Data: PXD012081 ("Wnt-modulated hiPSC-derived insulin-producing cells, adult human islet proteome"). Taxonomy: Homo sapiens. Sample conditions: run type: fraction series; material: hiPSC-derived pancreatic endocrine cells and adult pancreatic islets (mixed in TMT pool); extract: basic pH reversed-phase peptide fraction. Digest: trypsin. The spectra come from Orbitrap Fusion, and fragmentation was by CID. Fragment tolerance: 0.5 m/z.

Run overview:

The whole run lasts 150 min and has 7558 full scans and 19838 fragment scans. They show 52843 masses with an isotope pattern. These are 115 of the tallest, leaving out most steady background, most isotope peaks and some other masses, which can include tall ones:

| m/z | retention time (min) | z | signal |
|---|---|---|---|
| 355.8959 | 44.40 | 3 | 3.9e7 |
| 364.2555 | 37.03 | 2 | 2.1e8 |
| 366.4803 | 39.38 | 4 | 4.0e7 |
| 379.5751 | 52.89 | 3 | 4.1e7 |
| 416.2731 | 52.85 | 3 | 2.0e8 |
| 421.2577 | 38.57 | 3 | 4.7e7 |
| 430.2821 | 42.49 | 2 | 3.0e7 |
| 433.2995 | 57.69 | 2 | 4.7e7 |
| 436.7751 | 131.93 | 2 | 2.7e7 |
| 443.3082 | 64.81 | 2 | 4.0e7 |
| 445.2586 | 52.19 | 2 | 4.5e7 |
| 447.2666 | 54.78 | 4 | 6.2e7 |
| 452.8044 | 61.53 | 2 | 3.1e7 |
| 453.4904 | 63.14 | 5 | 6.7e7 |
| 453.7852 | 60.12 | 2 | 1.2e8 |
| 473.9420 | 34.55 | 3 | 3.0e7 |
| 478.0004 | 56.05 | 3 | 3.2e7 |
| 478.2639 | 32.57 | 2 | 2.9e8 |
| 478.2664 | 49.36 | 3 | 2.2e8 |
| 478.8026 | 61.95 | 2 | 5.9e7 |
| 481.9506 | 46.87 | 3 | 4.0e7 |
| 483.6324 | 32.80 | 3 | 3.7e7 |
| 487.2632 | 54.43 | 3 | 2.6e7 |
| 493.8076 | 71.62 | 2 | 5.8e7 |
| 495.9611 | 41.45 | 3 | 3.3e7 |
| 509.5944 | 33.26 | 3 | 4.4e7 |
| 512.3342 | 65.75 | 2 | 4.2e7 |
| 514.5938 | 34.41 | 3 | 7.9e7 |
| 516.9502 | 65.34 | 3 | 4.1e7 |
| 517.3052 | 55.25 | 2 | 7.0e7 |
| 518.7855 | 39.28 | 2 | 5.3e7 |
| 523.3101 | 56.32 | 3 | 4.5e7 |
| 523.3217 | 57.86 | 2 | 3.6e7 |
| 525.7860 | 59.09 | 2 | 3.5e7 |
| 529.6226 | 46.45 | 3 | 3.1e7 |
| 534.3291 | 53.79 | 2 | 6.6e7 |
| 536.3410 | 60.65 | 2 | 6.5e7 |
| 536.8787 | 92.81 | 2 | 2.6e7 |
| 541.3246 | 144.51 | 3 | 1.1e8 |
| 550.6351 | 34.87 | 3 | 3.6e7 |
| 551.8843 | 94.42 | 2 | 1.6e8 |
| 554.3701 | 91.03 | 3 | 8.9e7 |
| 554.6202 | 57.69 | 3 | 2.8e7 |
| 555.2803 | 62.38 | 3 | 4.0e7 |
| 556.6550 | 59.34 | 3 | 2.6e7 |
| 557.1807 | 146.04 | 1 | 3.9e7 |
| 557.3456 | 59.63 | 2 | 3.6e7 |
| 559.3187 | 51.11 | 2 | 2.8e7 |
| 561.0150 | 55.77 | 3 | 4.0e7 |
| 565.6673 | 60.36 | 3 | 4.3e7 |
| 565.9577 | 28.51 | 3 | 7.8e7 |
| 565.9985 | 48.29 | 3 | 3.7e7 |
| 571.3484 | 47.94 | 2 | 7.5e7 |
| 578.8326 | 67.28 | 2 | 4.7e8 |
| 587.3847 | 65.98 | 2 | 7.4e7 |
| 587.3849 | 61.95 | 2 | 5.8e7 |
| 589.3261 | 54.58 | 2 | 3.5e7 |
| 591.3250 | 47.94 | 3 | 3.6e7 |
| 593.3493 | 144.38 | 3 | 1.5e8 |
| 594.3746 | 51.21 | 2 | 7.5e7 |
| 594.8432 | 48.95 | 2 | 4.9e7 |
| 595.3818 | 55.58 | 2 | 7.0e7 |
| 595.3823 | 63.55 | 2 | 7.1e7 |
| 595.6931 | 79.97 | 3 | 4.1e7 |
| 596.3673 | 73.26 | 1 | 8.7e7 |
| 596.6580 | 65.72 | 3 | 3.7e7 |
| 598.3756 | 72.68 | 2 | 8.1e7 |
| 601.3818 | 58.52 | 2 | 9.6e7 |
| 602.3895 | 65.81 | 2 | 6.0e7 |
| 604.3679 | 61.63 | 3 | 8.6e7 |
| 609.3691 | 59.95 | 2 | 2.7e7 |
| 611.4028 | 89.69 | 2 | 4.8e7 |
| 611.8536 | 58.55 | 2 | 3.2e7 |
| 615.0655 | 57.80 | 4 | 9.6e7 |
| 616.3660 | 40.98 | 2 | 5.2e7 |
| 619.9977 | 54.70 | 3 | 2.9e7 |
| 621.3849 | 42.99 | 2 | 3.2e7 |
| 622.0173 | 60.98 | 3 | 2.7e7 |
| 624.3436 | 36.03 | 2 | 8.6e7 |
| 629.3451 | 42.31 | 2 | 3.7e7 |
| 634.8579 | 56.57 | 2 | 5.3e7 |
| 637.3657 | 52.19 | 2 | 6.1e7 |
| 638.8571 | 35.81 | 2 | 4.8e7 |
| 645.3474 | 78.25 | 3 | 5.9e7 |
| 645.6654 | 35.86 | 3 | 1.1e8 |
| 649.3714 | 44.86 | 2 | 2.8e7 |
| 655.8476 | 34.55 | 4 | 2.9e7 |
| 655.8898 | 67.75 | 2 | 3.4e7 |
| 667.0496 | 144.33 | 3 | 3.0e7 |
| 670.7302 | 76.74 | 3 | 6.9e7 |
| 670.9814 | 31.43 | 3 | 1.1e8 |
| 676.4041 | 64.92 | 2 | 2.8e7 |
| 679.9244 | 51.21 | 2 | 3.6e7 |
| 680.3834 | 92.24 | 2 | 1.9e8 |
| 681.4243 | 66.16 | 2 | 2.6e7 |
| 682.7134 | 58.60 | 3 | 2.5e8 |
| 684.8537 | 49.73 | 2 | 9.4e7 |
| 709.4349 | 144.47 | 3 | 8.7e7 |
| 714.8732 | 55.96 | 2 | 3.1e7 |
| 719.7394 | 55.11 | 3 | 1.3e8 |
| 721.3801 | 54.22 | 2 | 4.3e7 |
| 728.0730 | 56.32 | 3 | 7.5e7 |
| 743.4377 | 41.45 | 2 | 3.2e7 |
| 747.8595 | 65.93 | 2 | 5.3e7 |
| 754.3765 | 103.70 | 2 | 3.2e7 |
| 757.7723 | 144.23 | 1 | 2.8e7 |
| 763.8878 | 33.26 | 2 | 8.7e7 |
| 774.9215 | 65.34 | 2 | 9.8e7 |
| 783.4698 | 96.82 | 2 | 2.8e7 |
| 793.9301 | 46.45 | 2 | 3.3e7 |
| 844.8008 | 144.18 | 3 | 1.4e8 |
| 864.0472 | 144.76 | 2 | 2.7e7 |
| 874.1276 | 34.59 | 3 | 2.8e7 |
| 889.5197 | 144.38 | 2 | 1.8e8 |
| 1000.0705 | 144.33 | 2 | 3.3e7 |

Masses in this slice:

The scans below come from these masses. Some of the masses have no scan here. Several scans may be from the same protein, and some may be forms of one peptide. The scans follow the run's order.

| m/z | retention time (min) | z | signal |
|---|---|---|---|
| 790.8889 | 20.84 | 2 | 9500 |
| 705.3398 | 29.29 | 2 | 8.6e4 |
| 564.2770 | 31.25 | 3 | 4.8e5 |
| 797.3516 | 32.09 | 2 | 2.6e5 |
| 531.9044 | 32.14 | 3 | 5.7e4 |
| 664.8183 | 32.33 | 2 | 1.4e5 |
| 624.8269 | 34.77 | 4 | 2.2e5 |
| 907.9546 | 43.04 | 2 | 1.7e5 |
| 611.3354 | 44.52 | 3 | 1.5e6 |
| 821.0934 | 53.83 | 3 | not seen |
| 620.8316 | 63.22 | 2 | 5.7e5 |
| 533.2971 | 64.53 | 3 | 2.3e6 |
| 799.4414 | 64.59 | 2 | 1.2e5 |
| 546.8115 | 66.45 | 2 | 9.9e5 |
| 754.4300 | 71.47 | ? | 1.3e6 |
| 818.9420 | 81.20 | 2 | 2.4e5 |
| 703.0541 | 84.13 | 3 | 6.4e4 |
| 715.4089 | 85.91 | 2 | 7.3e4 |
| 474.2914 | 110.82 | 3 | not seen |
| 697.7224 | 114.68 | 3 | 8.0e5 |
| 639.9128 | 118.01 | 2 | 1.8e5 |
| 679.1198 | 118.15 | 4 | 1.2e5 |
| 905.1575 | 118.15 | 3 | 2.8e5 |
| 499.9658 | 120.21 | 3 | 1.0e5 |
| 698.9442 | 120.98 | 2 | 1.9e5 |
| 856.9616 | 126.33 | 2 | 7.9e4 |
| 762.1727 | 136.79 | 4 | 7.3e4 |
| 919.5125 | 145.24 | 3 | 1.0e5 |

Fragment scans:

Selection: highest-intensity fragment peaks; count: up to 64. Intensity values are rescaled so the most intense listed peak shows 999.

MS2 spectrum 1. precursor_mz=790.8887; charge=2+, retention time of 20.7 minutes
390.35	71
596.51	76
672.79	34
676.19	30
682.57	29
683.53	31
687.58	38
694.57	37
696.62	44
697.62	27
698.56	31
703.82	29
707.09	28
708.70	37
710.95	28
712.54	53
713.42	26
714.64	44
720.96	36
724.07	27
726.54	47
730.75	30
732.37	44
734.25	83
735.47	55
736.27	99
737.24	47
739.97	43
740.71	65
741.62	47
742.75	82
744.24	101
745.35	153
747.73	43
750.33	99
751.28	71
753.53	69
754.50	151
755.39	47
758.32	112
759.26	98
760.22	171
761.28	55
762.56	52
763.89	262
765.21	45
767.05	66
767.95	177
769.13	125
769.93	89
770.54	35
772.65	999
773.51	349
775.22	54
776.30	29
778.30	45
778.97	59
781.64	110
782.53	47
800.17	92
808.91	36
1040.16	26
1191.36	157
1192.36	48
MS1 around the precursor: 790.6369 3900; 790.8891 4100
Marked peaks: 742.75: b(5), 714.64: a(5)
Matches:
- [TMT6plex]-C[Carbamidomethyl]PPSAGQTYSQR (0.90)
Protein: Sacsin (SACS, Q9NZJ4)

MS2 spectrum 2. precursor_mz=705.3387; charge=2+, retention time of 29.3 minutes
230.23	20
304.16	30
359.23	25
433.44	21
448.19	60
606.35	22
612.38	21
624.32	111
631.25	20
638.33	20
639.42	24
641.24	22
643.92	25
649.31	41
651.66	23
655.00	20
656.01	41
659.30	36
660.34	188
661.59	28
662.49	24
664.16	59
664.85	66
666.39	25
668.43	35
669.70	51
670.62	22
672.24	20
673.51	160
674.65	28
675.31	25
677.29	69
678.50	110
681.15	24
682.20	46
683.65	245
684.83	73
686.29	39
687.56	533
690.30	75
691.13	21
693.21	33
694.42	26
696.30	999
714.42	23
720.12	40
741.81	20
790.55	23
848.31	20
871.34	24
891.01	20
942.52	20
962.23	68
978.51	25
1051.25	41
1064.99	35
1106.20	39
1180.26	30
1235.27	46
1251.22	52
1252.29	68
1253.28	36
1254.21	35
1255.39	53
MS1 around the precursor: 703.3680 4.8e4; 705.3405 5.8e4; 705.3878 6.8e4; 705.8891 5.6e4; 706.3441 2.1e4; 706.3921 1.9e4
Marked peaks: 359.23: y(3) +PSR, 677.29: b(4), 1051.25: b(7) +LTC[Carbamidomethyl], 1235.27: b(9) +PS, 696.30: parent-H2O²⁺
Matches:
- [TMT6plex]-DTC[Carbamidomethyl]ALTC[Carbamidomethyl]PSR (0.98)
Protein: Signal peptide, CUB and EGF-like domain-containing protein 3 (SCUBE3, Q8IX30)

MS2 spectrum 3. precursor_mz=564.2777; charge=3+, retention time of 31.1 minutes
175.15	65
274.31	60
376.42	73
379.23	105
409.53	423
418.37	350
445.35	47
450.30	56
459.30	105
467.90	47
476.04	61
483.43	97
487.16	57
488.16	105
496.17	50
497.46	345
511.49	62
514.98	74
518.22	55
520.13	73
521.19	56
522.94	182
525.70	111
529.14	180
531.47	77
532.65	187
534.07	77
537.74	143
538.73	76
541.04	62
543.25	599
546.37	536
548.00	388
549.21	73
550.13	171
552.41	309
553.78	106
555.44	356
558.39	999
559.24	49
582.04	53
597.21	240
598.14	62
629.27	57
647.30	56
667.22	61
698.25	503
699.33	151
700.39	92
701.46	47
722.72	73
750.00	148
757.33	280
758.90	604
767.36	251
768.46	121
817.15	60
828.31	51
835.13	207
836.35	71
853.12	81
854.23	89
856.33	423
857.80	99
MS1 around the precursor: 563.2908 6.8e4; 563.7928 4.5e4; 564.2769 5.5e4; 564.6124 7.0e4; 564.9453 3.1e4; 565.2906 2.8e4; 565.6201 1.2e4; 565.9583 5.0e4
Marked peaks: 175.15: y(1) +R, 597.21: y(4) +FC[Carbamidomethyl]D, 698.25: y(5) +T, 418.37: y(6)²⁺ +H, 467.90: y(7)²⁺ +V, 496.17: y(8)²⁺ +G, 667.22: y(12)²⁺, 629.27: b(4), 757.33: b(6) +AG, 379.23: b(6)²⁺, 856.33: b(7) +V, 497.46: b(8)²⁺ +H, 548.00: b(9)²⁺ +T, 758.90: b(12)²⁺ +FC[Carbamidomethyl]D, 750.00: b(12)-H2O²⁺, 558.39: parent-H2O³⁺, 598.14: y(4) iso1, 699.33: y(5) iso1
Matches:
- [TMT6plex]-QSPSAGVHTFC[Carbamidomethyl]DR (0.99)
Protein: WD and tetratricopeptide repeats protein 1 (WDTC1, Q8N5D0)

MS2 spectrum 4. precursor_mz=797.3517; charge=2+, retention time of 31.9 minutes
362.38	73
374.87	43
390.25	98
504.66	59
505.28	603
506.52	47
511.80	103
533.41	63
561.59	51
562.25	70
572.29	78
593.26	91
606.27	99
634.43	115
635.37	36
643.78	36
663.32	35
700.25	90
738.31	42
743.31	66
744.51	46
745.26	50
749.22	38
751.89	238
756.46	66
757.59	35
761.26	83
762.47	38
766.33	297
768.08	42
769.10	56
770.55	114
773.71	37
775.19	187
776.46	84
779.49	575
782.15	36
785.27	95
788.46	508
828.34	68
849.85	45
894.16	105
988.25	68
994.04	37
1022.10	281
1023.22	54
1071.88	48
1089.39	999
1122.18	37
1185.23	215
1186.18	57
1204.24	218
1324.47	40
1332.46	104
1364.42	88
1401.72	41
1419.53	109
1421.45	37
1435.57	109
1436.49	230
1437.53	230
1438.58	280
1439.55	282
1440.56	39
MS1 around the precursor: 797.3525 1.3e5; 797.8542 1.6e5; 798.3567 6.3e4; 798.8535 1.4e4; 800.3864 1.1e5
Marked peaks: 572.29: y(4), 700.25: y(5) +Q, 828.34: y(6) +Q, 988.25: y(7) +C[Carbamidomethyl], 1089.39: y(8) +T, 1204.24: y(9) +D, 390.25: b(1) +[TMT6plex]-C[Carbamidomethyl], 505.28: b(2) +D, 606.27: b(3) +T, 766.33: b(4) +C[Carbamidomethyl], 894.16: b(5) +Q, 1022.10: b(6) +Q, 1185.23: b(7) +Y, 1332.46: b(8) +F, 1419.53: b(9) +S, 738.31: a(4), 788.46: parent-H2O²⁺, 1023.22: b(6) iso1, 1186.18: b(7) iso1
Matches:
- [TMT6plex]-C[Carbamidomethyl]DTC[Carbamidomethyl]QQYFSR (0.99)
Protein: Zinc finger protein 281 (ZNF281, Q9Y2X9)

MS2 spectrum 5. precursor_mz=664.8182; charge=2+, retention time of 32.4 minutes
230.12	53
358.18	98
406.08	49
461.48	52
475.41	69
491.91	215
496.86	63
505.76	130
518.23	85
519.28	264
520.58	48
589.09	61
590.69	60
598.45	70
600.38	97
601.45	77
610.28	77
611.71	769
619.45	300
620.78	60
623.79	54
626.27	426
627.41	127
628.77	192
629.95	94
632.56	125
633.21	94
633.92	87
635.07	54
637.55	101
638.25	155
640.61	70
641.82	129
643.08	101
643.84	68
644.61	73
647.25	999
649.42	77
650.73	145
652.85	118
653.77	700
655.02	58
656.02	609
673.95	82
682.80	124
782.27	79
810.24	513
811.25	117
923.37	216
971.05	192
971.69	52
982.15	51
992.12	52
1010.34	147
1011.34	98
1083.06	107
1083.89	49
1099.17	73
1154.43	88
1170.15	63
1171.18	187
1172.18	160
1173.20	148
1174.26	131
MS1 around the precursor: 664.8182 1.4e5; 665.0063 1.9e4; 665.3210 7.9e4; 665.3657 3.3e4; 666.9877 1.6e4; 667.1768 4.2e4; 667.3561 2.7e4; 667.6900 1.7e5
Marked peaks: 406.08: y(3) +C[Carbamidomethyl]AR, 519.28: y(4) +L, 358.18: b(1) +[TMT6plex]-Q, 518.23: b(2) +C[Carbamidomethyl], 810.24: b(4) +YE, 923.37: b(5) +L, 1154.43: b(7) +C[Carbamidomethyl]A, 782.27: a(4), 656.02: parent-H2O²⁺
Matches:
- [TMT6plex]-QC[Carbamidomethyl]YELC[Carbamidomethyl]AR (0.98)
Protein: Nucleolar pre-ribosomal-associated protein 1 (URB1, O60287)

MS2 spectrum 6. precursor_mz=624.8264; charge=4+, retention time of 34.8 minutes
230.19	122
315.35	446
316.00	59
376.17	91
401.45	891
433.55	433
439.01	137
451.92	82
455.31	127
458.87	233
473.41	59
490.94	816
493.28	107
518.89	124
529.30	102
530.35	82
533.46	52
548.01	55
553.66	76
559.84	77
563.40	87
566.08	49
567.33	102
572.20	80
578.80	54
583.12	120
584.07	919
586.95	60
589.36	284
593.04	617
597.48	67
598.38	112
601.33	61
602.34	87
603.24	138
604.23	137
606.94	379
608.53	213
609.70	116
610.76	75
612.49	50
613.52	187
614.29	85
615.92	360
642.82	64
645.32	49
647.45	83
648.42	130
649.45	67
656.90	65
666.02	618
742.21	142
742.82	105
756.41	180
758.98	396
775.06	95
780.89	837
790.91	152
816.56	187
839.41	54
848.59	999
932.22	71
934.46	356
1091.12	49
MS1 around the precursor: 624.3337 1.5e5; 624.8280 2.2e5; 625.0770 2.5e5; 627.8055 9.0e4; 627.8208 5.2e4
Marked peaks: 315.35: y(3)²⁺ +K[TMT6plex]PR, 401.45: y(5)²⁺ +GD, 458.87: y(6)²⁺ +D, 666.02: y(10)²⁺, 758.98: y(12)²⁺ +AD, 816.56: y(13)²⁺ +D, 583.12: y(14)³⁺ +D, 433.55: b(3)²⁺ +[TMT6plex]-YK[TMT6plex]D, 490.94: b(4)²⁺ +D, 584.07: b(6)²⁺ +AD, 790.91: b(10)²⁺, 848.59: b(11)²⁺ +D, 934.46: b(13)²⁺ +GD, 775.06: b(15)³⁺ +K[TMT6plex]P, 612.49: y(3)-NH3, 613.52: y(9)-H2O²⁺, 656.90: y(10)-H2O²⁺, 839.41: b(11)-H2O²⁺
Matches:
- [TMT6plex]-YK[TMT6plex]DDADSPTEDGDK[TMT6plex]PR (0.99)
Protein: E3 ubiquitin-protein ligase MGRN1 (MGRN1, O60291)

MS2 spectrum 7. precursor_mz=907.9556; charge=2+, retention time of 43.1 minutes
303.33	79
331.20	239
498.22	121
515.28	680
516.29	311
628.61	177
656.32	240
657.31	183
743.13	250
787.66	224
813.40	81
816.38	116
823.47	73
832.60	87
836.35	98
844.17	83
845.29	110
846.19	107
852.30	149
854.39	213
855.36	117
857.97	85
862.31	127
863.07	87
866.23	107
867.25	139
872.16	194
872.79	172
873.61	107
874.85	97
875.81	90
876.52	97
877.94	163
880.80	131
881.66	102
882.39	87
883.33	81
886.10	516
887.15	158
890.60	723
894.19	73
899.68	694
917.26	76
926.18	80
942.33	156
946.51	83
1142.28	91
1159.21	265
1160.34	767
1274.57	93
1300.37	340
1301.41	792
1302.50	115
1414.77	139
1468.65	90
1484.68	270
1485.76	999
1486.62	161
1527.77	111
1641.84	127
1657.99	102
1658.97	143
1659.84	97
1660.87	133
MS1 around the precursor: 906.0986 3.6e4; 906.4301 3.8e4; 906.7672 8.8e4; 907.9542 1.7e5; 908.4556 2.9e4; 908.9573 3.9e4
Marked peaks: 515.28: y(4), 1484.68: y(13), 331.20: b(1) +[TMT6plex]-T, 656.32: b(4) +PNN, 1300.37: b(10), 498.22: y(4)-NH3, 823.47: b(6)-NH3, 303.33: a(1), 516.29: y(4) iso1
Matches:
- [TMT6plex]-TPNNPSC[Carbamidomethyl]NADLINR (0.60)
- anything else (0.40)
Protein: Voltage-dependent calcium channel subunit alpha-2/delta-1 (CACNA2D1, P54289), if the peptide is right

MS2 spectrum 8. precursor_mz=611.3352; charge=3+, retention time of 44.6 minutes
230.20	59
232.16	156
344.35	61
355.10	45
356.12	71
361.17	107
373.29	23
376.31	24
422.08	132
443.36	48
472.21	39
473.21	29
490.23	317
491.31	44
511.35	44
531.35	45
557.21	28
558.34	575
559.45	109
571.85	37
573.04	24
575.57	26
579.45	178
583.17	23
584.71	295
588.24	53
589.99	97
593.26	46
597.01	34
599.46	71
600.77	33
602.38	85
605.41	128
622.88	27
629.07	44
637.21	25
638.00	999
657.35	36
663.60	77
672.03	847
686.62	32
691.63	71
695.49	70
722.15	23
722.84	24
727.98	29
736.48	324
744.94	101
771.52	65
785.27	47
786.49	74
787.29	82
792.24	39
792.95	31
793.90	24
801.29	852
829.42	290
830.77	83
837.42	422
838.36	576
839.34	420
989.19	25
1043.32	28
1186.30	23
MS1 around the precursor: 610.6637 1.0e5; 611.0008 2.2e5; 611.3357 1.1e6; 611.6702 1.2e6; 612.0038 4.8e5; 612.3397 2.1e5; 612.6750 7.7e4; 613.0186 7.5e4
Marked peaks: 232.16: y(2) +GR, 361.17: y(3) +E, 490.23: y(4) +E, 531.35: y(7)²⁺ +VK[TMT6plex]D, 638.00: y(9)²⁺ +VN, 695.49: y(10)²⁺ +D, 744.94: y(11)²⁺ +V, 344.35: b(1) +[TMT6plex]-N, 443.36: b(2) +V, 558.34: b(3) +D, 657.35: b(4) +V, 771.52: b(5) +N, 672.03: b(8)²⁺ +VK[TMT6plex]D, 736.48: b(9)²⁺ +E, 801.29: b(10)²⁺ +E, 829.42: b(11)²⁺ +G, 472.21: y(4)-H2O, 579.45: y(8)-H2O²⁺, 491.31: y(4) iso1, 559.45: b(3) iso1
Matches:
- [TMT6plex]-NVDVNVK[TMT6plex]DEEGR (0.99)
Protein: Acyl-CoA-binding domain-containing protein 6 (ACBD6, Q9BR61)

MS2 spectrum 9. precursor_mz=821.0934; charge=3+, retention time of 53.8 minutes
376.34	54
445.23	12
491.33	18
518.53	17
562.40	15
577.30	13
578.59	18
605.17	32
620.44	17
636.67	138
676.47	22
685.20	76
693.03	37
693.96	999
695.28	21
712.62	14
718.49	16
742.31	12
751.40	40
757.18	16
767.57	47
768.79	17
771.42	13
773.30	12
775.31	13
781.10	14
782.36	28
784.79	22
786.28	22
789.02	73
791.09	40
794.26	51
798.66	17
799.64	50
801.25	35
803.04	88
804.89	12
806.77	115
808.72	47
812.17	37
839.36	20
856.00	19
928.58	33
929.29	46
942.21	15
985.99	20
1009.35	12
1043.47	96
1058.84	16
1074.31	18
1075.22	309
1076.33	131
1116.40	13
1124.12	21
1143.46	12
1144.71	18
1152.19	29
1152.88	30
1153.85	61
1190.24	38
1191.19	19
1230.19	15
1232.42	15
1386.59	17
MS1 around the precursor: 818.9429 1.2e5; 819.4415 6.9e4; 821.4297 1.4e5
Marked peaks: 751.40: y(4), 1075.22: y(7) +PQV, 929.29: y(12)²⁺, 605.17: b(3) +[TMT6plex]-NTC[Carbamidomethyl], 636.67: b(7)²⁺, 693.96: b(8)²⁺ +D, 806.77: b(10)²⁺ +PQ, 1043.47: b(14)²⁺, 782.36: b(5)-NH3, 1076.33: y(7) iso1
Matches:
- [TMT6plex]-NTC[Carbamidomethyl]PPK[TMT6plex]DDPQVMEDK[TMT6plex] (0.99)
Protein: Proline-rich protein 3 (PRR3, P79522)

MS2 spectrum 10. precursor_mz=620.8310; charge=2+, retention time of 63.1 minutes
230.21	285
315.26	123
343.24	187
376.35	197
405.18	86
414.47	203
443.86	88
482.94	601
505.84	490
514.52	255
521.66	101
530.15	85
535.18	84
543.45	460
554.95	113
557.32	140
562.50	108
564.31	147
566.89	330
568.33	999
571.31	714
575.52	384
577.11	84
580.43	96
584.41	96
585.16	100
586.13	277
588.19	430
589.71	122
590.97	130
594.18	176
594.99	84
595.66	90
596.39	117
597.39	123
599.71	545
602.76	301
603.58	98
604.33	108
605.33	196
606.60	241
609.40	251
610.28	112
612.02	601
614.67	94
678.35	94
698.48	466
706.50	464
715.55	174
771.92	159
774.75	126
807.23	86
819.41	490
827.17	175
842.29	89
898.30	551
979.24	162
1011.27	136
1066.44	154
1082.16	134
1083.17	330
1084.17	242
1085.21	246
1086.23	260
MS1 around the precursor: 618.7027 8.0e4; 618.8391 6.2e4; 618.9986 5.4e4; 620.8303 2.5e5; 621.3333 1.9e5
Marked peaks: 535.18: y(4), 698.48: y(5) +Y, 898.30: y(7) +AE, 343.24: b(1) +[TMT6plex]-L, 414.47: b(2) +A, 543.45: b(3) +E, 706.50: b(4) +Y, 819.41: b(5) +I, 1066.44: b(7) +C[Carbamidomethyl]S, 315.26: a(1), 612.02: parent-H2O²⁺
Matches:
- [TMT6plex]-LAEYIC[Carbamidomethyl]SR (0.99)
Protein: Uroporphyrinogen-III synthase (Mgu, P10746)

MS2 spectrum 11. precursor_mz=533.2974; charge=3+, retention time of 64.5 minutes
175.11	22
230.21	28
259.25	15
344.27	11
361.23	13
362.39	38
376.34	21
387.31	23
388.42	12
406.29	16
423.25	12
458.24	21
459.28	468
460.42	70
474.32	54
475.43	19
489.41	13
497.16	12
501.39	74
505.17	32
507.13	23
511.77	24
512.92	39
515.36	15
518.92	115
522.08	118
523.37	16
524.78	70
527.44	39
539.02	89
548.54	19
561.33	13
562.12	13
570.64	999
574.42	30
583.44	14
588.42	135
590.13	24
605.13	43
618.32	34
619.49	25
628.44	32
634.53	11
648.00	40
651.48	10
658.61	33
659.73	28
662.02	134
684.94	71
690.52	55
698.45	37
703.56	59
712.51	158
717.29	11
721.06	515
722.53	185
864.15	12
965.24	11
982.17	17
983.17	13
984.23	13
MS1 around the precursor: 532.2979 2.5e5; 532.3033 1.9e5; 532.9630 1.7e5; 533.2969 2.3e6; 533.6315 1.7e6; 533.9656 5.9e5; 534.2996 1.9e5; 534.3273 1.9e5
Marked peaks: 175.11: y(1) +R, 522.08: y(4) +VFT, 570.64: y(7)²⁺ +MK[TMT6plex]E, 459.28: b(3) +[TMT6plex]-GGN[Deamidated], 590.13: b(4) +M, 474.32: b(5)²⁺ +K[TMT6plex], 539.02: b(6)²⁺ +E, 588.42: b(7)²⁺ +V, 662.02: b(8)²⁺ +F, 712.51: b(9)²⁺ +T, 527.44: parent-H2O³⁺, 460.42: b(3) iso1
Matches:
- [TMT6plex]-GGN[Deamidated]MK[TMT6plex]EVFTR (0.98)
Protein: Creatine kinase B-type (CKB, P12277)

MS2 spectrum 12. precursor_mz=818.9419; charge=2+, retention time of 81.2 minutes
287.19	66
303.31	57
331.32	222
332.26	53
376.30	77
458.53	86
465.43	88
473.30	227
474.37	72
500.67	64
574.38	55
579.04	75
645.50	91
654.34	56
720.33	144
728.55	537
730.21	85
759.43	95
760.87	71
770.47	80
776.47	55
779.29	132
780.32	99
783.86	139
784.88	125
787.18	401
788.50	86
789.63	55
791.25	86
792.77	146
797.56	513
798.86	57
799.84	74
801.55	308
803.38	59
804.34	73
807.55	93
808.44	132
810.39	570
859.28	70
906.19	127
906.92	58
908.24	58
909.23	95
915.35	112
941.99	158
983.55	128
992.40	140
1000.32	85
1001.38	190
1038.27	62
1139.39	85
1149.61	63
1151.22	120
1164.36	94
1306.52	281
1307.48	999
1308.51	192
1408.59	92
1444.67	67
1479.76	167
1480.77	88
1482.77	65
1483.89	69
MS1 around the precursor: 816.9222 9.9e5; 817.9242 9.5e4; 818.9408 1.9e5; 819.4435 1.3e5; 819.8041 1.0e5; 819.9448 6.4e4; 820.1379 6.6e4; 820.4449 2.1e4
Marked peaks: 779.29: y(7), 908.24: y(8) +E, 1306.52: y(12), 331.32: b(1) +[TMT6plex]-T, 1000.32: b(8), 1444.67: b(12)-H2O, 303.31: a(1)
Matches:
- [TMT6plex]-TPATEEAAYLVSR (0.90)
Protein: 5-phosphohydroxy-L-lysine phospho-lyase (PHYKPL, Q8IUZ5)

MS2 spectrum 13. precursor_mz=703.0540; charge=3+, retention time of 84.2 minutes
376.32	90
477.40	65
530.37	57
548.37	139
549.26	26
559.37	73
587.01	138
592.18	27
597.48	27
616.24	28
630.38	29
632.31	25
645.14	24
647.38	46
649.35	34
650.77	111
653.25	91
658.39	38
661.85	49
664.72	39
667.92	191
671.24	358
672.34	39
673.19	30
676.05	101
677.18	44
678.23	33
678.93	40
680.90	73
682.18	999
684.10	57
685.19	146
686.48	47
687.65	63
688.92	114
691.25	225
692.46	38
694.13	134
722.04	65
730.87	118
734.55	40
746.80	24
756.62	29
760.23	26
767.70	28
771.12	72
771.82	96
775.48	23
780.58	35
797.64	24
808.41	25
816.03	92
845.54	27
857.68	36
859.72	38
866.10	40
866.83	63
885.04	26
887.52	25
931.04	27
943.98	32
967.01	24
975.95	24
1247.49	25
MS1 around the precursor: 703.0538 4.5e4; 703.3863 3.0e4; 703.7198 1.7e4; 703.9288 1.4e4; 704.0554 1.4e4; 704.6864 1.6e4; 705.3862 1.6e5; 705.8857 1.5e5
Marked peaks: 376.32: y(1) +K[TMT6plex], 477.40: y(2) +T, 548.37: y(3) +A, 647.38: y(4) +V, 734.55: y(5) +S, 653.25: y(11)²⁺, 559.37: b(3) +[TMT6plex]-SLE, 587.01: b(9)²⁺, 730.87: b(12)²⁺ +SNS, 816.03: b(14)²⁺ +VA, 771.82: b(13)-H2O²⁺ or b(13)-NH3²⁺, 549.26: y(3) iso1
Matches:
- [TMT6plex]-SLEPM[Oxidation]AGQLSNSVATK[TMT6plex] (0.90)
Protein: Enhancer of mRNA-decapping protein 4 (EDC4, Q6P2E9)

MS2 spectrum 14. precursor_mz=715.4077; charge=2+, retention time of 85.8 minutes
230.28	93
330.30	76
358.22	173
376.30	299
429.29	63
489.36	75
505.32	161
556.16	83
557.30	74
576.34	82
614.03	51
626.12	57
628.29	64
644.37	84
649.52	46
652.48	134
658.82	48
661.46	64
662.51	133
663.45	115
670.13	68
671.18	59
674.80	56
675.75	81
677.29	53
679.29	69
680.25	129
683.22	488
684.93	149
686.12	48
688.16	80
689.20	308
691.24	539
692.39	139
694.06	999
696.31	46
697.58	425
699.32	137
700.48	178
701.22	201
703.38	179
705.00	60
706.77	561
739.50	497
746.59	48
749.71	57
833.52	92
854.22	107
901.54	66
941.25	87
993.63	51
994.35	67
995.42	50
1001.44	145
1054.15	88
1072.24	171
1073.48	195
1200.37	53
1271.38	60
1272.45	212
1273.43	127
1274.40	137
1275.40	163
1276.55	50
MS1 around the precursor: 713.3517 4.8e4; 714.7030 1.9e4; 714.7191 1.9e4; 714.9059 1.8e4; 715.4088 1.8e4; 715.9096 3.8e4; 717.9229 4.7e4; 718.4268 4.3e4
Marked peaks: 376.30: y(1) +K[TMT6plex], 489.36: y(2) +L, 652.48: y(3) +Y, 739.50: y(4) +S, 854.22: y(5) +D, 1001.44: y(6) +F, 358.22: b(1) +[TMT6plex]-Q, 429.29: b(2) +A, 576.34: b(3) +F, 691.24: b(4) +D, 941.25: b(6) +SY, 330.30: a(1), 706.77: parent-H2O²⁺, 692.39: b(4) iso1
Matches:
- [TMT6plex]-QAFDSYLK[TMT6plex] (0.99)
Protein: Integrator complex subunit 6-like (INTS6L, Q5JSJ4)

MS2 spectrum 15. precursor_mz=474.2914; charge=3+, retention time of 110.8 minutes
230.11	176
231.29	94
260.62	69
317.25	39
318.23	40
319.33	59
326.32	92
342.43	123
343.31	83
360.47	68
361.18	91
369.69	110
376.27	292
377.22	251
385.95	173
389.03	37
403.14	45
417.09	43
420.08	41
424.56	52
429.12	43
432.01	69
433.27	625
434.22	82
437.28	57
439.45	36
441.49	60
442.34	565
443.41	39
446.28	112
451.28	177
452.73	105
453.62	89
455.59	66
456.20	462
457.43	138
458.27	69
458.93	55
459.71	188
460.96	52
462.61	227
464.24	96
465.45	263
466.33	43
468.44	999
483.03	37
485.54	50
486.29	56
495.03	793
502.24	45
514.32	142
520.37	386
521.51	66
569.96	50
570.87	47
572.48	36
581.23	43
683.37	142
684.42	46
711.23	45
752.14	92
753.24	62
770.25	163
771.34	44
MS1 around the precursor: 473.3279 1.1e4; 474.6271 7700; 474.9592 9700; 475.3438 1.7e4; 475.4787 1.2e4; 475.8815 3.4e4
Marked peaks: 376.27: y(1) +K[TMT6plex], 433.27: y(2) +G, 520.37: y(3) +S, 326.32: y(4)²⁺ +M, 369.69: y(5)²⁺ +S, 683.37: b(4), 342.43: b(4)²⁺, 385.95: b(5)²⁺ +S, 451.28: b(6)²⁺ +M, 495.03: b(7)²⁺ +S, 442.34: b(6)-H2O²⁺, 514.32: b(8)-H2O²⁺, 468.44: parent-H2O³⁺, 434.22: y(2) iso1, 521.51: y(3) iso1, 684.42: b(4) iso1
Matches:
- [TMT6plex]-IQVLSMSGK[TMT6plex] (0.99)
Protein: Mitochondrial ornithine transporter 1 (SLC25A15, Q9Y619)

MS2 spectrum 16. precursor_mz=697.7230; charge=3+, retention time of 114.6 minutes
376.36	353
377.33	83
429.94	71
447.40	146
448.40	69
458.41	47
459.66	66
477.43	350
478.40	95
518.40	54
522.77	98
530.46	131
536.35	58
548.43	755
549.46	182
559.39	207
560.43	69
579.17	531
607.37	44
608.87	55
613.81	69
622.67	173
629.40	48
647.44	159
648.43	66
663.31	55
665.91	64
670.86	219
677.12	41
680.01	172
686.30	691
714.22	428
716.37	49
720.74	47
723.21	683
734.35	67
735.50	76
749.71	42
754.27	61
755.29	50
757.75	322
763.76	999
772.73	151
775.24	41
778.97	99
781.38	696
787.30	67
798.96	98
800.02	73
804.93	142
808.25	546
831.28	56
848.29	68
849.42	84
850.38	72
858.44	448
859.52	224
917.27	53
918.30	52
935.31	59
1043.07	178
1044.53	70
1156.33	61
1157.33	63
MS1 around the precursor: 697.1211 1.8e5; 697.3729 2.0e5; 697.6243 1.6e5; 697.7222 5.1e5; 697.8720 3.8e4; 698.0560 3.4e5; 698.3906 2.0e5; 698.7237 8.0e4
Relative to scan 13, this peptide measures about 15.99 Da lighter. The peaks in common include that scan's b(3), y(1), y(2), y(3) and y(4). Moved by the same mass, divided by the ion's charge: that scan's b(9)²⁺ to 579.17, b(12)²⁺ to 723.21, b(14)²⁺ to 808.25.
Marked peaks: 376.36: y(1) +K[TMT6plex], 477.43: y(2) +T, 548.43: y(3) +A, 647.44: y(4) +V, 559.39: b(3) +[TMT6plex]-SLE, 522.77: b(8)²⁺, 579.17: b(9)²⁺ +L, 622.67: b(10)²⁺ +S, 723.21: b(12)²⁺ +NS, 772.73: b(13)²⁺ +V, 808.25: b(14)²⁺ +A, 530.46: y(3)-H2O, 798.96: b(14)-H2O²⁺, 849.42: b(15)-H2O²⁺, 858.44: b(6) or b(15)²⁺, 377.33: y(1) iso1, 478.40: y(2) iso1, 549.46: y(3) iso1, 560.43: b(3) iso1, 648.43: y(4) iso1
Matches:
- [TMT6plex]-SLEPMAGQLSNSVATK[TMT6plex] (0.99)
Protein: Enhancer of mRNA-decapping protein 4 (EDC4, Q6P2E9)

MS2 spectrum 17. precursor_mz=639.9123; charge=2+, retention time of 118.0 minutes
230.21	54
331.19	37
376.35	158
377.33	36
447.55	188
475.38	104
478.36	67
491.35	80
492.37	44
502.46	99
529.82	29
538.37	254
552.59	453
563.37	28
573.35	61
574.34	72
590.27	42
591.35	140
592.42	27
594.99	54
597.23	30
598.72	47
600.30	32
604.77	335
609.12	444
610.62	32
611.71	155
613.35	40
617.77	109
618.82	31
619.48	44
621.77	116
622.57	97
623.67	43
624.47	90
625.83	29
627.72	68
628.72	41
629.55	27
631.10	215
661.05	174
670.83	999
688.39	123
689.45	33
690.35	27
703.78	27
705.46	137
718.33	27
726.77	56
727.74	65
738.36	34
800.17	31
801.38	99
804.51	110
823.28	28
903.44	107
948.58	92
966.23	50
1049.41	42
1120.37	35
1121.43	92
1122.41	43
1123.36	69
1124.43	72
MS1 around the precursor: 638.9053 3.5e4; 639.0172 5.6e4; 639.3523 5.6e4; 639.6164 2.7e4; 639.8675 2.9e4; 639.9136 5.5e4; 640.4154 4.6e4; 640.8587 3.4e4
Marked peaks: 376.35: y(1) +K[TMT6plex], 475.38: y(2) +V, 574.34: y(3) +V, 688.39: y(4) +N, 801.38: y(5) +I, 948.58: y(6) +F, 331.19: b(1) +[TMT6plex]-T, 478.36: b(2) +F, 591.35: b(3) +I, 705.46: b(4) +N, 804.51: b(5) +V, 903.44: b(6) +V, 573.35: b(3)-H2O, 563.37: a(3), 631.10: parent-H2O²⁺, 377.33: y(1) iso1, 592.42: b(3) iso1, 689.45: y(4) iso1
Matches:
- [TMT6plex]-TFINVVK[TMT6plex] (0.99)
Protein: Mitochondrial ornithine transporter 1 (SLC25A15, Q9Y619)

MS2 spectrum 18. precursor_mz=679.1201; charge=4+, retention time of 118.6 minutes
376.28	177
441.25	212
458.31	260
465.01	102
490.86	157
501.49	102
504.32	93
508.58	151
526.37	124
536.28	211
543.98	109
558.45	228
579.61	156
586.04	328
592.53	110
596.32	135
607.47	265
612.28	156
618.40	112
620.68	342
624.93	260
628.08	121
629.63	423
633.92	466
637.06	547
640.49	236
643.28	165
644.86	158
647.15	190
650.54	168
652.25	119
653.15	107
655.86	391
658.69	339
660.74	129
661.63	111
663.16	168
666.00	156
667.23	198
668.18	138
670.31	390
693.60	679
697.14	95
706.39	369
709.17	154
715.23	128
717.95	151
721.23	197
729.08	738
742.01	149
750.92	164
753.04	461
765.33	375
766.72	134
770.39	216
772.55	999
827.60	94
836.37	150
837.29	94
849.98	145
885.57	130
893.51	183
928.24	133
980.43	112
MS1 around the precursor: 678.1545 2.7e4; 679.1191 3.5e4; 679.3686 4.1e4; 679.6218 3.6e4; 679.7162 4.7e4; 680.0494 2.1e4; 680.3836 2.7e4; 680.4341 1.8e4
Marked peaks: 458.31: y(4), 637.06: y(10)²⁺, 693.60: y(11)²⁺ +I, 729.08: y(12)²⁺ +A, 772.55: y(13)²⁺ +S, 836.37: y(14)²⁺ +Q, 893.51: y(15)²⁺ +N, 618.40: b(4), 765.33: b(5) +F, 849.98: b(14)²⁺, 885.57: b(15)²⁺ +A, 655.86: b(10)-H2O²⁺
Matches:
- [TMT6plex]-TVTSFYNQSAIDAAAEK[TMT6plex]PSVR (0.99)
Protein: Branched-chain alpha-ketoacid dehydrogenase kinase (BCKDK, O14874)

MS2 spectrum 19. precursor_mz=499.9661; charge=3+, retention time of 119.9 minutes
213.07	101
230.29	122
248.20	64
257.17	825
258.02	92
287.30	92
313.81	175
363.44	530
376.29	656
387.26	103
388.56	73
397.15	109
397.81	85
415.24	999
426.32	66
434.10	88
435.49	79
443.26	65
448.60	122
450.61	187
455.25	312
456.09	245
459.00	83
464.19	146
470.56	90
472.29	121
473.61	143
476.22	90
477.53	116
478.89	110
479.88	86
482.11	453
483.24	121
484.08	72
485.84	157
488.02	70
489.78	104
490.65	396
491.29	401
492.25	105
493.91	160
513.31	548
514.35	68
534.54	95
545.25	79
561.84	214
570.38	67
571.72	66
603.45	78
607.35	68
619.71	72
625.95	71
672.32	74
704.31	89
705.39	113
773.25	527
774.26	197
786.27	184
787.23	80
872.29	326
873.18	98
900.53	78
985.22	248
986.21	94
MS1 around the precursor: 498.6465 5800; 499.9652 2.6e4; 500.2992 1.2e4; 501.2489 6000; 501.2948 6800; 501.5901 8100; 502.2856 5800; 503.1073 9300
Marked peaks: 376.29: y(1) +K[TMT6plex], 513.31: y(2) +H, 257.17: y(2)²⁺, 313.81: y(3)²⁺ +I, 363.44: y(4)²⁺ +V, 477.53: y(6)²⁺ +ID, 570.38: y(7)²⁺ +W, 545.25: b(2) +[TMT6plex]-EW, 773.25: b(4) +ID, 387.26: b(4)²⁺, 872.29: b(5) +V, 561.84: b(7)²⁺ +IH, 514.35: y(2) iso1, 774.26: b(4) iso1, 873.18: b(5) iso1
Matches:
- [TMT6plex]-EWIDVIHK[TMT6plex] (0.99)
Protein: Tyrosyl-DNA phosphodiesterase 1 (TDP1, Q9NUW8)

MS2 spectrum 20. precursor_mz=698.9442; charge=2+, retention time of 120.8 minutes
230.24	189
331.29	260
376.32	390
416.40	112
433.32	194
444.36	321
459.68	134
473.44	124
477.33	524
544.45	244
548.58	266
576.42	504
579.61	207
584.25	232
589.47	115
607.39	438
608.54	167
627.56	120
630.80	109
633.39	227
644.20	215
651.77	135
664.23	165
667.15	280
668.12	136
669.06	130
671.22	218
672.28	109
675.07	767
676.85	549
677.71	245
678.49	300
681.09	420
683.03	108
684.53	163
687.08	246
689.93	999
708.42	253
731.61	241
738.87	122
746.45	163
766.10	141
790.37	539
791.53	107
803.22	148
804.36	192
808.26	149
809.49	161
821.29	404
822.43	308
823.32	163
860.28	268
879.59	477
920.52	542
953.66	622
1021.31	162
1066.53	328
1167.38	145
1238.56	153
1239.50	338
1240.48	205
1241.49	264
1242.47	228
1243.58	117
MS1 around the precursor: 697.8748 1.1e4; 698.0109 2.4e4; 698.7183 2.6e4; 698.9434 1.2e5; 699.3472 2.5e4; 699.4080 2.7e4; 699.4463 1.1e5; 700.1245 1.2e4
Marked peaks: 376.32: y(1) +K[TMT6plex], 477.33: y(2) +T, 576.42: y(3) +V, 790.37: y(5) +TL, 953.66: y(6) +Y, 1066.53: y(7) +L, 331.29: b(1) +[TMT6plex]-T, 444.36: b(2) +L, 607.39: b(3) +Y, 708.42: b(4) +T, 920.52: b(6) +LV, 589.47: b(3)-H2O, 416.40: a(2), 689.93: parent-H2O²⁺, 608.54: b(3) iso1, 791.53: y(5) iso1
Matches:
- [TMT6plex]-TLYTLVTK[TMT6plex] (0.99)
Protein: Nucleolar pre-ribosomal-associated protein 1 (URB1, O60287)

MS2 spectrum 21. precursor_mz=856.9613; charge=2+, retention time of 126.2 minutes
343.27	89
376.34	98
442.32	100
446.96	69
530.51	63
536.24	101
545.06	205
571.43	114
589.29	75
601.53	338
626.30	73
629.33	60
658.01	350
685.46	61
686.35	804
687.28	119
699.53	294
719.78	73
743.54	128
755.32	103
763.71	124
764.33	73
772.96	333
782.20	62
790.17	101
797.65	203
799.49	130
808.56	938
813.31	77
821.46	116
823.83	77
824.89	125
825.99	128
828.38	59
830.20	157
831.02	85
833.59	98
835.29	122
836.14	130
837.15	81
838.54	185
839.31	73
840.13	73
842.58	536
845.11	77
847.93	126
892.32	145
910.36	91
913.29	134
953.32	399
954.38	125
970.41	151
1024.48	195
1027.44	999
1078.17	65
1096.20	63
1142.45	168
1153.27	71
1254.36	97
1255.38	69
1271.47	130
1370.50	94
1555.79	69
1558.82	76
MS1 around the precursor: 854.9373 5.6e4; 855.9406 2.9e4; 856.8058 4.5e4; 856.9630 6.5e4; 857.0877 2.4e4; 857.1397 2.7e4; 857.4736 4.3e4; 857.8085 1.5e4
Marked peaks: 376.34: y(1) +K[TMT6plex], 536.24: y(2) +C[Carbamidomethyl], 970.41: y(6), 1027.44: y(7) +G, 1142.45: y(8) +N[Deamidated], 1271.47: y(9) +E, 1370.50: y(10) +V, 343.27: b(1) +[TMT6plex]-L, 442.32: b(2) +V, 686.35: b(4) +EN[Deamidated], 764.33: y(4)-H2O, 913.29: y(5) or b(7)-H2O, 847.93: parent-H2O²⁺, 687.28: b(4) iso1
Matches:
- [TMT6plex]-LVEN[Deamidated]GGMFVC[Carbamidomethyl]K[TMT6plex] (0.99)
Protein: Transcription elongation factor SPT5 (SUPT5H, O00267)

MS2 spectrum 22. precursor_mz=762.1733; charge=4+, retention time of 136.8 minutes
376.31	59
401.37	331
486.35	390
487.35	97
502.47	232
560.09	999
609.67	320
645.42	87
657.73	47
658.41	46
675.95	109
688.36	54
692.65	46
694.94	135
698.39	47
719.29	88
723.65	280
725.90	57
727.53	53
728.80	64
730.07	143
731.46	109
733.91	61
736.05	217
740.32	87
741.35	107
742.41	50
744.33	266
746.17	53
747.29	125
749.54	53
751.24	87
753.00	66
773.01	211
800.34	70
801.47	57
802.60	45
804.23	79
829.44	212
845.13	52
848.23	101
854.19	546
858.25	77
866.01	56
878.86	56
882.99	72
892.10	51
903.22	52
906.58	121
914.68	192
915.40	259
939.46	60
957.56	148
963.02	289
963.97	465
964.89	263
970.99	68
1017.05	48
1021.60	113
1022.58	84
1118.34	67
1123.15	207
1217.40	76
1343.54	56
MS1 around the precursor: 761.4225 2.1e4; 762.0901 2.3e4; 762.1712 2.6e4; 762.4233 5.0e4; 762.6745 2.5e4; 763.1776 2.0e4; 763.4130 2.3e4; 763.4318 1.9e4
Marked peaks: 486.35: y(4), 645.42: y(9)²⁺, 694.94: y(10)²⁺ +V, 751.24: y(11)²⁺ +L, 915.40: y(14)²⁺ +PMV, 1123.15: y(18)²⁺, 401.37: b(3)²⁺ +[TMT6plex]-VK[TMT6plex]D, 502.47: b(5)²⁺ +SD, 609.67: b(7)²⁺ +DV, 723.65: b(9)²⁺ +PM, 773.01: b(10)²⁺ +V, 829.44: b(11)²⁺ +L, 854.19: b(17)³⁺, 744.33: y(6)-NH3, 560.09: b(6)²⁺ or y(7)²⁺, 487.35: y(4) iso1
Matches:
- [TMT6plex]-VK[TMT6plex]DSDDVPMVLVGNK[TMT6plex]C[Carbamidomethyl]DLPTR (0.99)
Protein: GTPase NRas (NRAS, P01111)

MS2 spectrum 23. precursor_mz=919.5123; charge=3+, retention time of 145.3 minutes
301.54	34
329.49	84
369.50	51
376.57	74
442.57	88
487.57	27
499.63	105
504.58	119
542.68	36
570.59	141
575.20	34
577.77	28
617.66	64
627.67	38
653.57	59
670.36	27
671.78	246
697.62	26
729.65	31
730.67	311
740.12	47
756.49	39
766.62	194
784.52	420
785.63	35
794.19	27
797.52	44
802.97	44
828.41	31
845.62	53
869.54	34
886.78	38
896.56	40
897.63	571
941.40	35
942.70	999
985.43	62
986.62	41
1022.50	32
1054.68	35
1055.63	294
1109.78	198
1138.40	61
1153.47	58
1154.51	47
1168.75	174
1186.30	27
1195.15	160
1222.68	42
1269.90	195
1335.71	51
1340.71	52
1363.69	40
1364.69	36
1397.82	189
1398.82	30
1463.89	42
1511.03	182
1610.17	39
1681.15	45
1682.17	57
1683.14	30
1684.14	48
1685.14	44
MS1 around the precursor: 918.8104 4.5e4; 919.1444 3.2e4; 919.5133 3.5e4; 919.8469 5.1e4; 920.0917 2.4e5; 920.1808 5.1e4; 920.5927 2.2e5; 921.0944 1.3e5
Marked peaks: 369.50: y(3) +PPR, 845.62: y(7), 942.70: y(8) +P, 1022.50: b(8), 1109.78: b(9) +S, 697.62: b(12)²⁺ +GLN, 1195.15: b(21)²⁺, 730.67: y(13)-H2O²⁺
Matches:
- [TMT6plex]-FSTSGLSISGLNPLPNPSYLLPPR (0.90)
Protein: Alpha-internexin (INA, Q16352)

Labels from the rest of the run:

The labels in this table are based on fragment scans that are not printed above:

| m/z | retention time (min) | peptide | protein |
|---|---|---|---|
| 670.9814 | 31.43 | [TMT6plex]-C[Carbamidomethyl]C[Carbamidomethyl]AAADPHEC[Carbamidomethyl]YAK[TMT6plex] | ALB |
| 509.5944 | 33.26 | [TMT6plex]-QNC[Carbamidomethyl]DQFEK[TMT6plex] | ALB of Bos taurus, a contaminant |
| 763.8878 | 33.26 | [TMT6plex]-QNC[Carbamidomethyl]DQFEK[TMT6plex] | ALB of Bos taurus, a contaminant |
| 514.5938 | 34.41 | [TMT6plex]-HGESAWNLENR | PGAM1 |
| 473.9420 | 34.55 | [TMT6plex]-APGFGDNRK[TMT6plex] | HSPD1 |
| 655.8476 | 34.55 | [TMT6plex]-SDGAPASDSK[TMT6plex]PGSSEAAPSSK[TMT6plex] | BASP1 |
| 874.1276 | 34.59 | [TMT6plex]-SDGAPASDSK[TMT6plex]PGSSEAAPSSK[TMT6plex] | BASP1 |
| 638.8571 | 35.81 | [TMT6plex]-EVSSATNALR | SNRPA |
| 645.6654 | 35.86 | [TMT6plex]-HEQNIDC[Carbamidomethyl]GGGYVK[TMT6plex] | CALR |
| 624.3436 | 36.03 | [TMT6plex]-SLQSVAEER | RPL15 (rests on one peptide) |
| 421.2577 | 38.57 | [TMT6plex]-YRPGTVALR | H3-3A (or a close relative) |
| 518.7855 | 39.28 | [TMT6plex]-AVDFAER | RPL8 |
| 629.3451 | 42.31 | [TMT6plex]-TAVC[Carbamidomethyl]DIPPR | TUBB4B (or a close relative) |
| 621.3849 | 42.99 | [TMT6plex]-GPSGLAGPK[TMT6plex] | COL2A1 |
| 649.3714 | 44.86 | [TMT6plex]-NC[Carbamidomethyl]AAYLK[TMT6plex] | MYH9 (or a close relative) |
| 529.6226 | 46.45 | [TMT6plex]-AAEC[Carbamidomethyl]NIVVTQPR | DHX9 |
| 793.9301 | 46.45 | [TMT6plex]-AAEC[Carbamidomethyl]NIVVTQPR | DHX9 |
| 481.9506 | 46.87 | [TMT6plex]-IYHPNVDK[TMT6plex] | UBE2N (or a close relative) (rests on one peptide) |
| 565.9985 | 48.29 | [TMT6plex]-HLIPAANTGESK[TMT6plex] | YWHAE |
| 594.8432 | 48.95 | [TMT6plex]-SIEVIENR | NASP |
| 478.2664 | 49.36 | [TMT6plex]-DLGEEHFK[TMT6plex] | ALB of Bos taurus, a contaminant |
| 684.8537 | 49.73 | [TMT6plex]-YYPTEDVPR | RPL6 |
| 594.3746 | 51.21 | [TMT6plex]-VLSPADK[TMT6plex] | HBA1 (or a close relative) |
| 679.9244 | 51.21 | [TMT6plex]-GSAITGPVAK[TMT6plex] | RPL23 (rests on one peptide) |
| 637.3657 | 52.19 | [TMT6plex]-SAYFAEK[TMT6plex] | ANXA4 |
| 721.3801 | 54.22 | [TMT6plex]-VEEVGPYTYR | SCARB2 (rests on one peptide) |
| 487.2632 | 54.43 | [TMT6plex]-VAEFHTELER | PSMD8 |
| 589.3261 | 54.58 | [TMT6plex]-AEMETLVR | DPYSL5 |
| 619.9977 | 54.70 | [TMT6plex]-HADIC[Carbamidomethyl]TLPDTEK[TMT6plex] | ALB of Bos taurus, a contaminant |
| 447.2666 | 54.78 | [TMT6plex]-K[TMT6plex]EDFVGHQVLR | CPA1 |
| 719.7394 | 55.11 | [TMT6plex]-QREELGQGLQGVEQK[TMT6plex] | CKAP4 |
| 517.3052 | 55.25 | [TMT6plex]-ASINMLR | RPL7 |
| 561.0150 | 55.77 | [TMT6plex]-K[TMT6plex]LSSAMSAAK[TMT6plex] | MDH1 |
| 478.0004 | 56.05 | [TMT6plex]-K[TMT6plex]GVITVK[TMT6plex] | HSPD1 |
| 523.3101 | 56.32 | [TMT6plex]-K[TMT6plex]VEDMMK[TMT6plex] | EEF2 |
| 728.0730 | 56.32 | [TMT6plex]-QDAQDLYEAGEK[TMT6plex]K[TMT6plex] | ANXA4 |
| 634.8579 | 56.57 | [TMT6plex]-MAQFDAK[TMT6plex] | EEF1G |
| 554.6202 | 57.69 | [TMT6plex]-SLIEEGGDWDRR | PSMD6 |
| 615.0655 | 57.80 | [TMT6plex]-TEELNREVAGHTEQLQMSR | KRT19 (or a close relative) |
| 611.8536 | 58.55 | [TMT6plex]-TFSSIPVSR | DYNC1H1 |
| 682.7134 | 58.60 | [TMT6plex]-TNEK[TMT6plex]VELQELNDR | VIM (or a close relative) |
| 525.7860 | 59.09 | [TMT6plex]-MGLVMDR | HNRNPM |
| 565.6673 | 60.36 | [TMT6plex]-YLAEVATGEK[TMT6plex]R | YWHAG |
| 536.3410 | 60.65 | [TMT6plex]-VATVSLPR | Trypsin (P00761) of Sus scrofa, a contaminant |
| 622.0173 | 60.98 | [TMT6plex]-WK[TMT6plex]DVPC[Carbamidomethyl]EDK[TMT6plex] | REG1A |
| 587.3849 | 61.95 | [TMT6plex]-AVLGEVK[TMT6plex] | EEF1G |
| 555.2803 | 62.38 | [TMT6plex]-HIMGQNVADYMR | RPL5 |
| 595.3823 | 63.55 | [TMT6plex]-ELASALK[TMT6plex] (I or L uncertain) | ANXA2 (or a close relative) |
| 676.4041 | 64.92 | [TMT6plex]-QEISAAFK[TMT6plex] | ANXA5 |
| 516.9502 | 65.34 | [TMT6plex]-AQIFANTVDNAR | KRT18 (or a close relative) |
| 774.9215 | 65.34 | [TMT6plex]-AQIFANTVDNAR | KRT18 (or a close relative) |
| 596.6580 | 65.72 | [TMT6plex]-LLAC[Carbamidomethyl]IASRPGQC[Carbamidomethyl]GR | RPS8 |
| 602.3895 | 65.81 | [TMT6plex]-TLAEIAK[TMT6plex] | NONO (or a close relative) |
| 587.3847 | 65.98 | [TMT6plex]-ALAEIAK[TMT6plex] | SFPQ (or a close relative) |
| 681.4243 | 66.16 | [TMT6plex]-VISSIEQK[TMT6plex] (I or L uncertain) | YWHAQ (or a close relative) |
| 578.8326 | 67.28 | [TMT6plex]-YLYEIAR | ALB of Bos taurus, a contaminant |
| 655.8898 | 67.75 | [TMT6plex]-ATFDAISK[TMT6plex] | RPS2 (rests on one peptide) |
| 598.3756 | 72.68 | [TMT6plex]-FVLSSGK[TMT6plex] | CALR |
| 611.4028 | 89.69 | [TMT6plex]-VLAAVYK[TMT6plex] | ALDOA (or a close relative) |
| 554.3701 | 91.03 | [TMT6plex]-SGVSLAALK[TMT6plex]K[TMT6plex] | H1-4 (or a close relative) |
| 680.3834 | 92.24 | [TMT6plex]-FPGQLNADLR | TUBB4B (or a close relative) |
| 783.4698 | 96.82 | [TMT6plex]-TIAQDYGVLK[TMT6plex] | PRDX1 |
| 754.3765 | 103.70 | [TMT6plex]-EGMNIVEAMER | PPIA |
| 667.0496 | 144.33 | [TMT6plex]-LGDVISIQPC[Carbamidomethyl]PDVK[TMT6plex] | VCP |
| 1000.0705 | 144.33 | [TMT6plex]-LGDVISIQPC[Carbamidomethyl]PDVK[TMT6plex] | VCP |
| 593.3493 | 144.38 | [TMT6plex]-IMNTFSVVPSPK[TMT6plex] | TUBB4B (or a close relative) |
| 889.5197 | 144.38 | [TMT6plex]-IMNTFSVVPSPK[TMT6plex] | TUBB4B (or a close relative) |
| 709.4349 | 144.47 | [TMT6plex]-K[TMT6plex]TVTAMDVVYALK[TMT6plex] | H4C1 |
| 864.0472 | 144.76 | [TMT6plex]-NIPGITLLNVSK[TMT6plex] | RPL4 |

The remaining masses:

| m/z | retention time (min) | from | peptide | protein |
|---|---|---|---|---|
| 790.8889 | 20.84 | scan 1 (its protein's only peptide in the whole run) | [TMT6plex]-C[Carbamidomethyl]PPSAGQTYSQR | SACS (rests on one peptide) |
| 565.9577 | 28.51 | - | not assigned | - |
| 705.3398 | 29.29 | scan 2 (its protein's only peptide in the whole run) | [TMT6plex]-DTC[Carbamidomethyl]ALTC[Carbamidomethyl]PSR | SCUBE3 (rests on one peptide) |
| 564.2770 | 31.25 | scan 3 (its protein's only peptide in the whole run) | [TMT6plex]-QSPSAGVHTFC[Carbamidomethyl]DR | WDTC1 (rests on one peptide) |
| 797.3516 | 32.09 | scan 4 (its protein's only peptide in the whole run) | [TMT6plex]-C[Carbamidomethyl]DTC[Carbamidomethyl]QQYFSR | ZNF281 (rests on one peptide) |
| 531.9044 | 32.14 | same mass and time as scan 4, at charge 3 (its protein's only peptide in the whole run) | [TMT6plex]-C[Carbamidomethyl]DTC[Carbamidomethyl]QQYFSR | ZNF281 (rests on one peptide) |
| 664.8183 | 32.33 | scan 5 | [TMT6plex]-QC[Carbamidomethyl]YELC[Carbamidomethyl]AR | URB1 |
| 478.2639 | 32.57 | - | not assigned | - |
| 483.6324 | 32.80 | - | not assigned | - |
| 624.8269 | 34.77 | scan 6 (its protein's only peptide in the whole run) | [TMT6plex]-YK[TMT6plex]DDADSPTEDGDK[TMT6plex]PR | MGRN1 (rests on one peptide) |
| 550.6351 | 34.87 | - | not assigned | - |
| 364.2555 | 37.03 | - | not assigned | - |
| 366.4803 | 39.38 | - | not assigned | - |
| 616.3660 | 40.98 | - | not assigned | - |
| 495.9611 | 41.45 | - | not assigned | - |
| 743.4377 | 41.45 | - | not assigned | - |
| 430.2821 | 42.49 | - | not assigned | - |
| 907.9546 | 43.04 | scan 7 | [TMT6plex]-TPNNPSC[Carbamidomethyl]NADLINR (uncertain) | CACNA2D1, if the peptide is right |
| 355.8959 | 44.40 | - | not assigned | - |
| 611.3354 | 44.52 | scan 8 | [TMT6plex]-NVDVNVK[TMT6plex]DEEGR | ACBD6 |
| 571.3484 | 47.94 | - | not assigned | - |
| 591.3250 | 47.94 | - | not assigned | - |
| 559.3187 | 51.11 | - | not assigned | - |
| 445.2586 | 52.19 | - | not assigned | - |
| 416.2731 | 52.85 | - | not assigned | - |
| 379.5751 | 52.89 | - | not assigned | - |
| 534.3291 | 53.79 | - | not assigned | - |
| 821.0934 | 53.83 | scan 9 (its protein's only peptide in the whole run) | [TMT6plex]-NTC[Carbamidomethyl]PPK[TMT6plex]DDPQVMEDK[TMT6plex] | PRR3 (rests on one peptide) |
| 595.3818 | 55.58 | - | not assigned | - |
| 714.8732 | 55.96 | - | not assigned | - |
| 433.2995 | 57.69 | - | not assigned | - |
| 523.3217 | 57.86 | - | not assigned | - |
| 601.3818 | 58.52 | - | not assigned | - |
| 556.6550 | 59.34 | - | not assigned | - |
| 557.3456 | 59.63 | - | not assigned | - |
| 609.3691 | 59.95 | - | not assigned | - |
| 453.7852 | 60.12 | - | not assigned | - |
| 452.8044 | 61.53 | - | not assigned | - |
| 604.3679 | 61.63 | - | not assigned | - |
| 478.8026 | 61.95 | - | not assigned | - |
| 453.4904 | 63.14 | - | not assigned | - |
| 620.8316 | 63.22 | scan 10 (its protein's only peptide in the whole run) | [TMT6plex]-LAEYIC[Carbamidomethyl]SR | Mgu (rests on one peptide) |
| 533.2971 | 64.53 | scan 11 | [TMT6plex]-GGN[Deamidated]MK[TMT6plex]EVFTR | CKB |
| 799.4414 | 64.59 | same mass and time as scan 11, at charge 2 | [TMT6plex]-GGN[Deamidated]MK[TMT6plex]EVFTR | CKB |
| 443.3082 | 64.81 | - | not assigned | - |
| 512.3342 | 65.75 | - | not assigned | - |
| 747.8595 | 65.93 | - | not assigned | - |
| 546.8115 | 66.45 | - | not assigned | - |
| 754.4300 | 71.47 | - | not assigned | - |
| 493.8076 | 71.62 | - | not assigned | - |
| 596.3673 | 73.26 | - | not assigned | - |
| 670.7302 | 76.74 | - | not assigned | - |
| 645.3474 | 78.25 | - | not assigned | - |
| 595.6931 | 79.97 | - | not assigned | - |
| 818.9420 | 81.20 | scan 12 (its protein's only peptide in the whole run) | [TMT6plex]-TPATEEAAYLVSR | PHYKPL (rests on one peptide) |
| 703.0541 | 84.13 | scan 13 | [TMT6plex]-SLEPM[Oxidation]AGQLSNSVATK[TMT6plex] | EDC4 |
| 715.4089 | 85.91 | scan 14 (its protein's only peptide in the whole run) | [TMT6plex]-QAFDSYLK[TMT6plex] | INTS6L (rests on one peptide) |
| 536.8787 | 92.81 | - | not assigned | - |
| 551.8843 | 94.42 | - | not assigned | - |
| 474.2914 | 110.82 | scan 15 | [TMT6plex]-IQVLSMSGK[TMT6plex] | SLC25A15 |
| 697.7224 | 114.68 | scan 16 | [TMT6plex]-SLEPMAGQLSNSVATK[TMT6plex] | EDC4 |
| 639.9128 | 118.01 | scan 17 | [TMT6plex]-TFINVVK[TMT6plex] | SLC25A15 |
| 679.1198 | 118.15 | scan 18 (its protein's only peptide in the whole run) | [TMT6plex]-TVTSFYNQSAIDAAAEK[TMT6plex]PSVR | BCKDK (rests on one peptide) |
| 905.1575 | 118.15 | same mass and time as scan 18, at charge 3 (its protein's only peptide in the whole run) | [TMT6plex]-TVTSFYNQSAIDAAAEK[TMT6plex]PSVR | BCKDK (rests on one peptide) |
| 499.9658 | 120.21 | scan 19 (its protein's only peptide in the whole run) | [TMT6plex]-EWIDVIHK[TMT6plex] | TDP1 (rests on one peptide) |
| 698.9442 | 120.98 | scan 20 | [TMT6plex]-TLYTLVTK[TMT6plex] | URB1 |
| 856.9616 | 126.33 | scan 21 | [TMT6plex]-LVEN[Deamidated]GGMFVC[Carbamidomethyl]K[TMT6plex] | SUPT5H |
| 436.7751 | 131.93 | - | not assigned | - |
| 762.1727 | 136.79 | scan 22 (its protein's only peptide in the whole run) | [TMT6plex]-VK[TMT6plex]DSDDVPMVLVGNK[TMT6plex]C[Carbamidomethyl]DLPTR | NRAS (rests on one peptide) |
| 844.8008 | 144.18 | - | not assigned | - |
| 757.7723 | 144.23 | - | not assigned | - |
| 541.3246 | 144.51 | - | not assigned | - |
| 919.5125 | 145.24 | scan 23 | [TMT6plex]-FSTSGLSISGLNPLPNPSYLLPPR | INA |
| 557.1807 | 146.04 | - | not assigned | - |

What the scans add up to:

- Scans 5 and 20: 2 peptides of Nucleolar pre-ribosomal-associated protein 1 (URB1, O60287). These scans cover residues 178-185 and 1800-1807 of its 2271 residues.
- Scans 15 and 17: 2 peptides of Mitochondrial ornithine transporter 1 (SLC25A15, Q9Y619). These scans cover residues 237-245 and 252-258 of its 301 residues.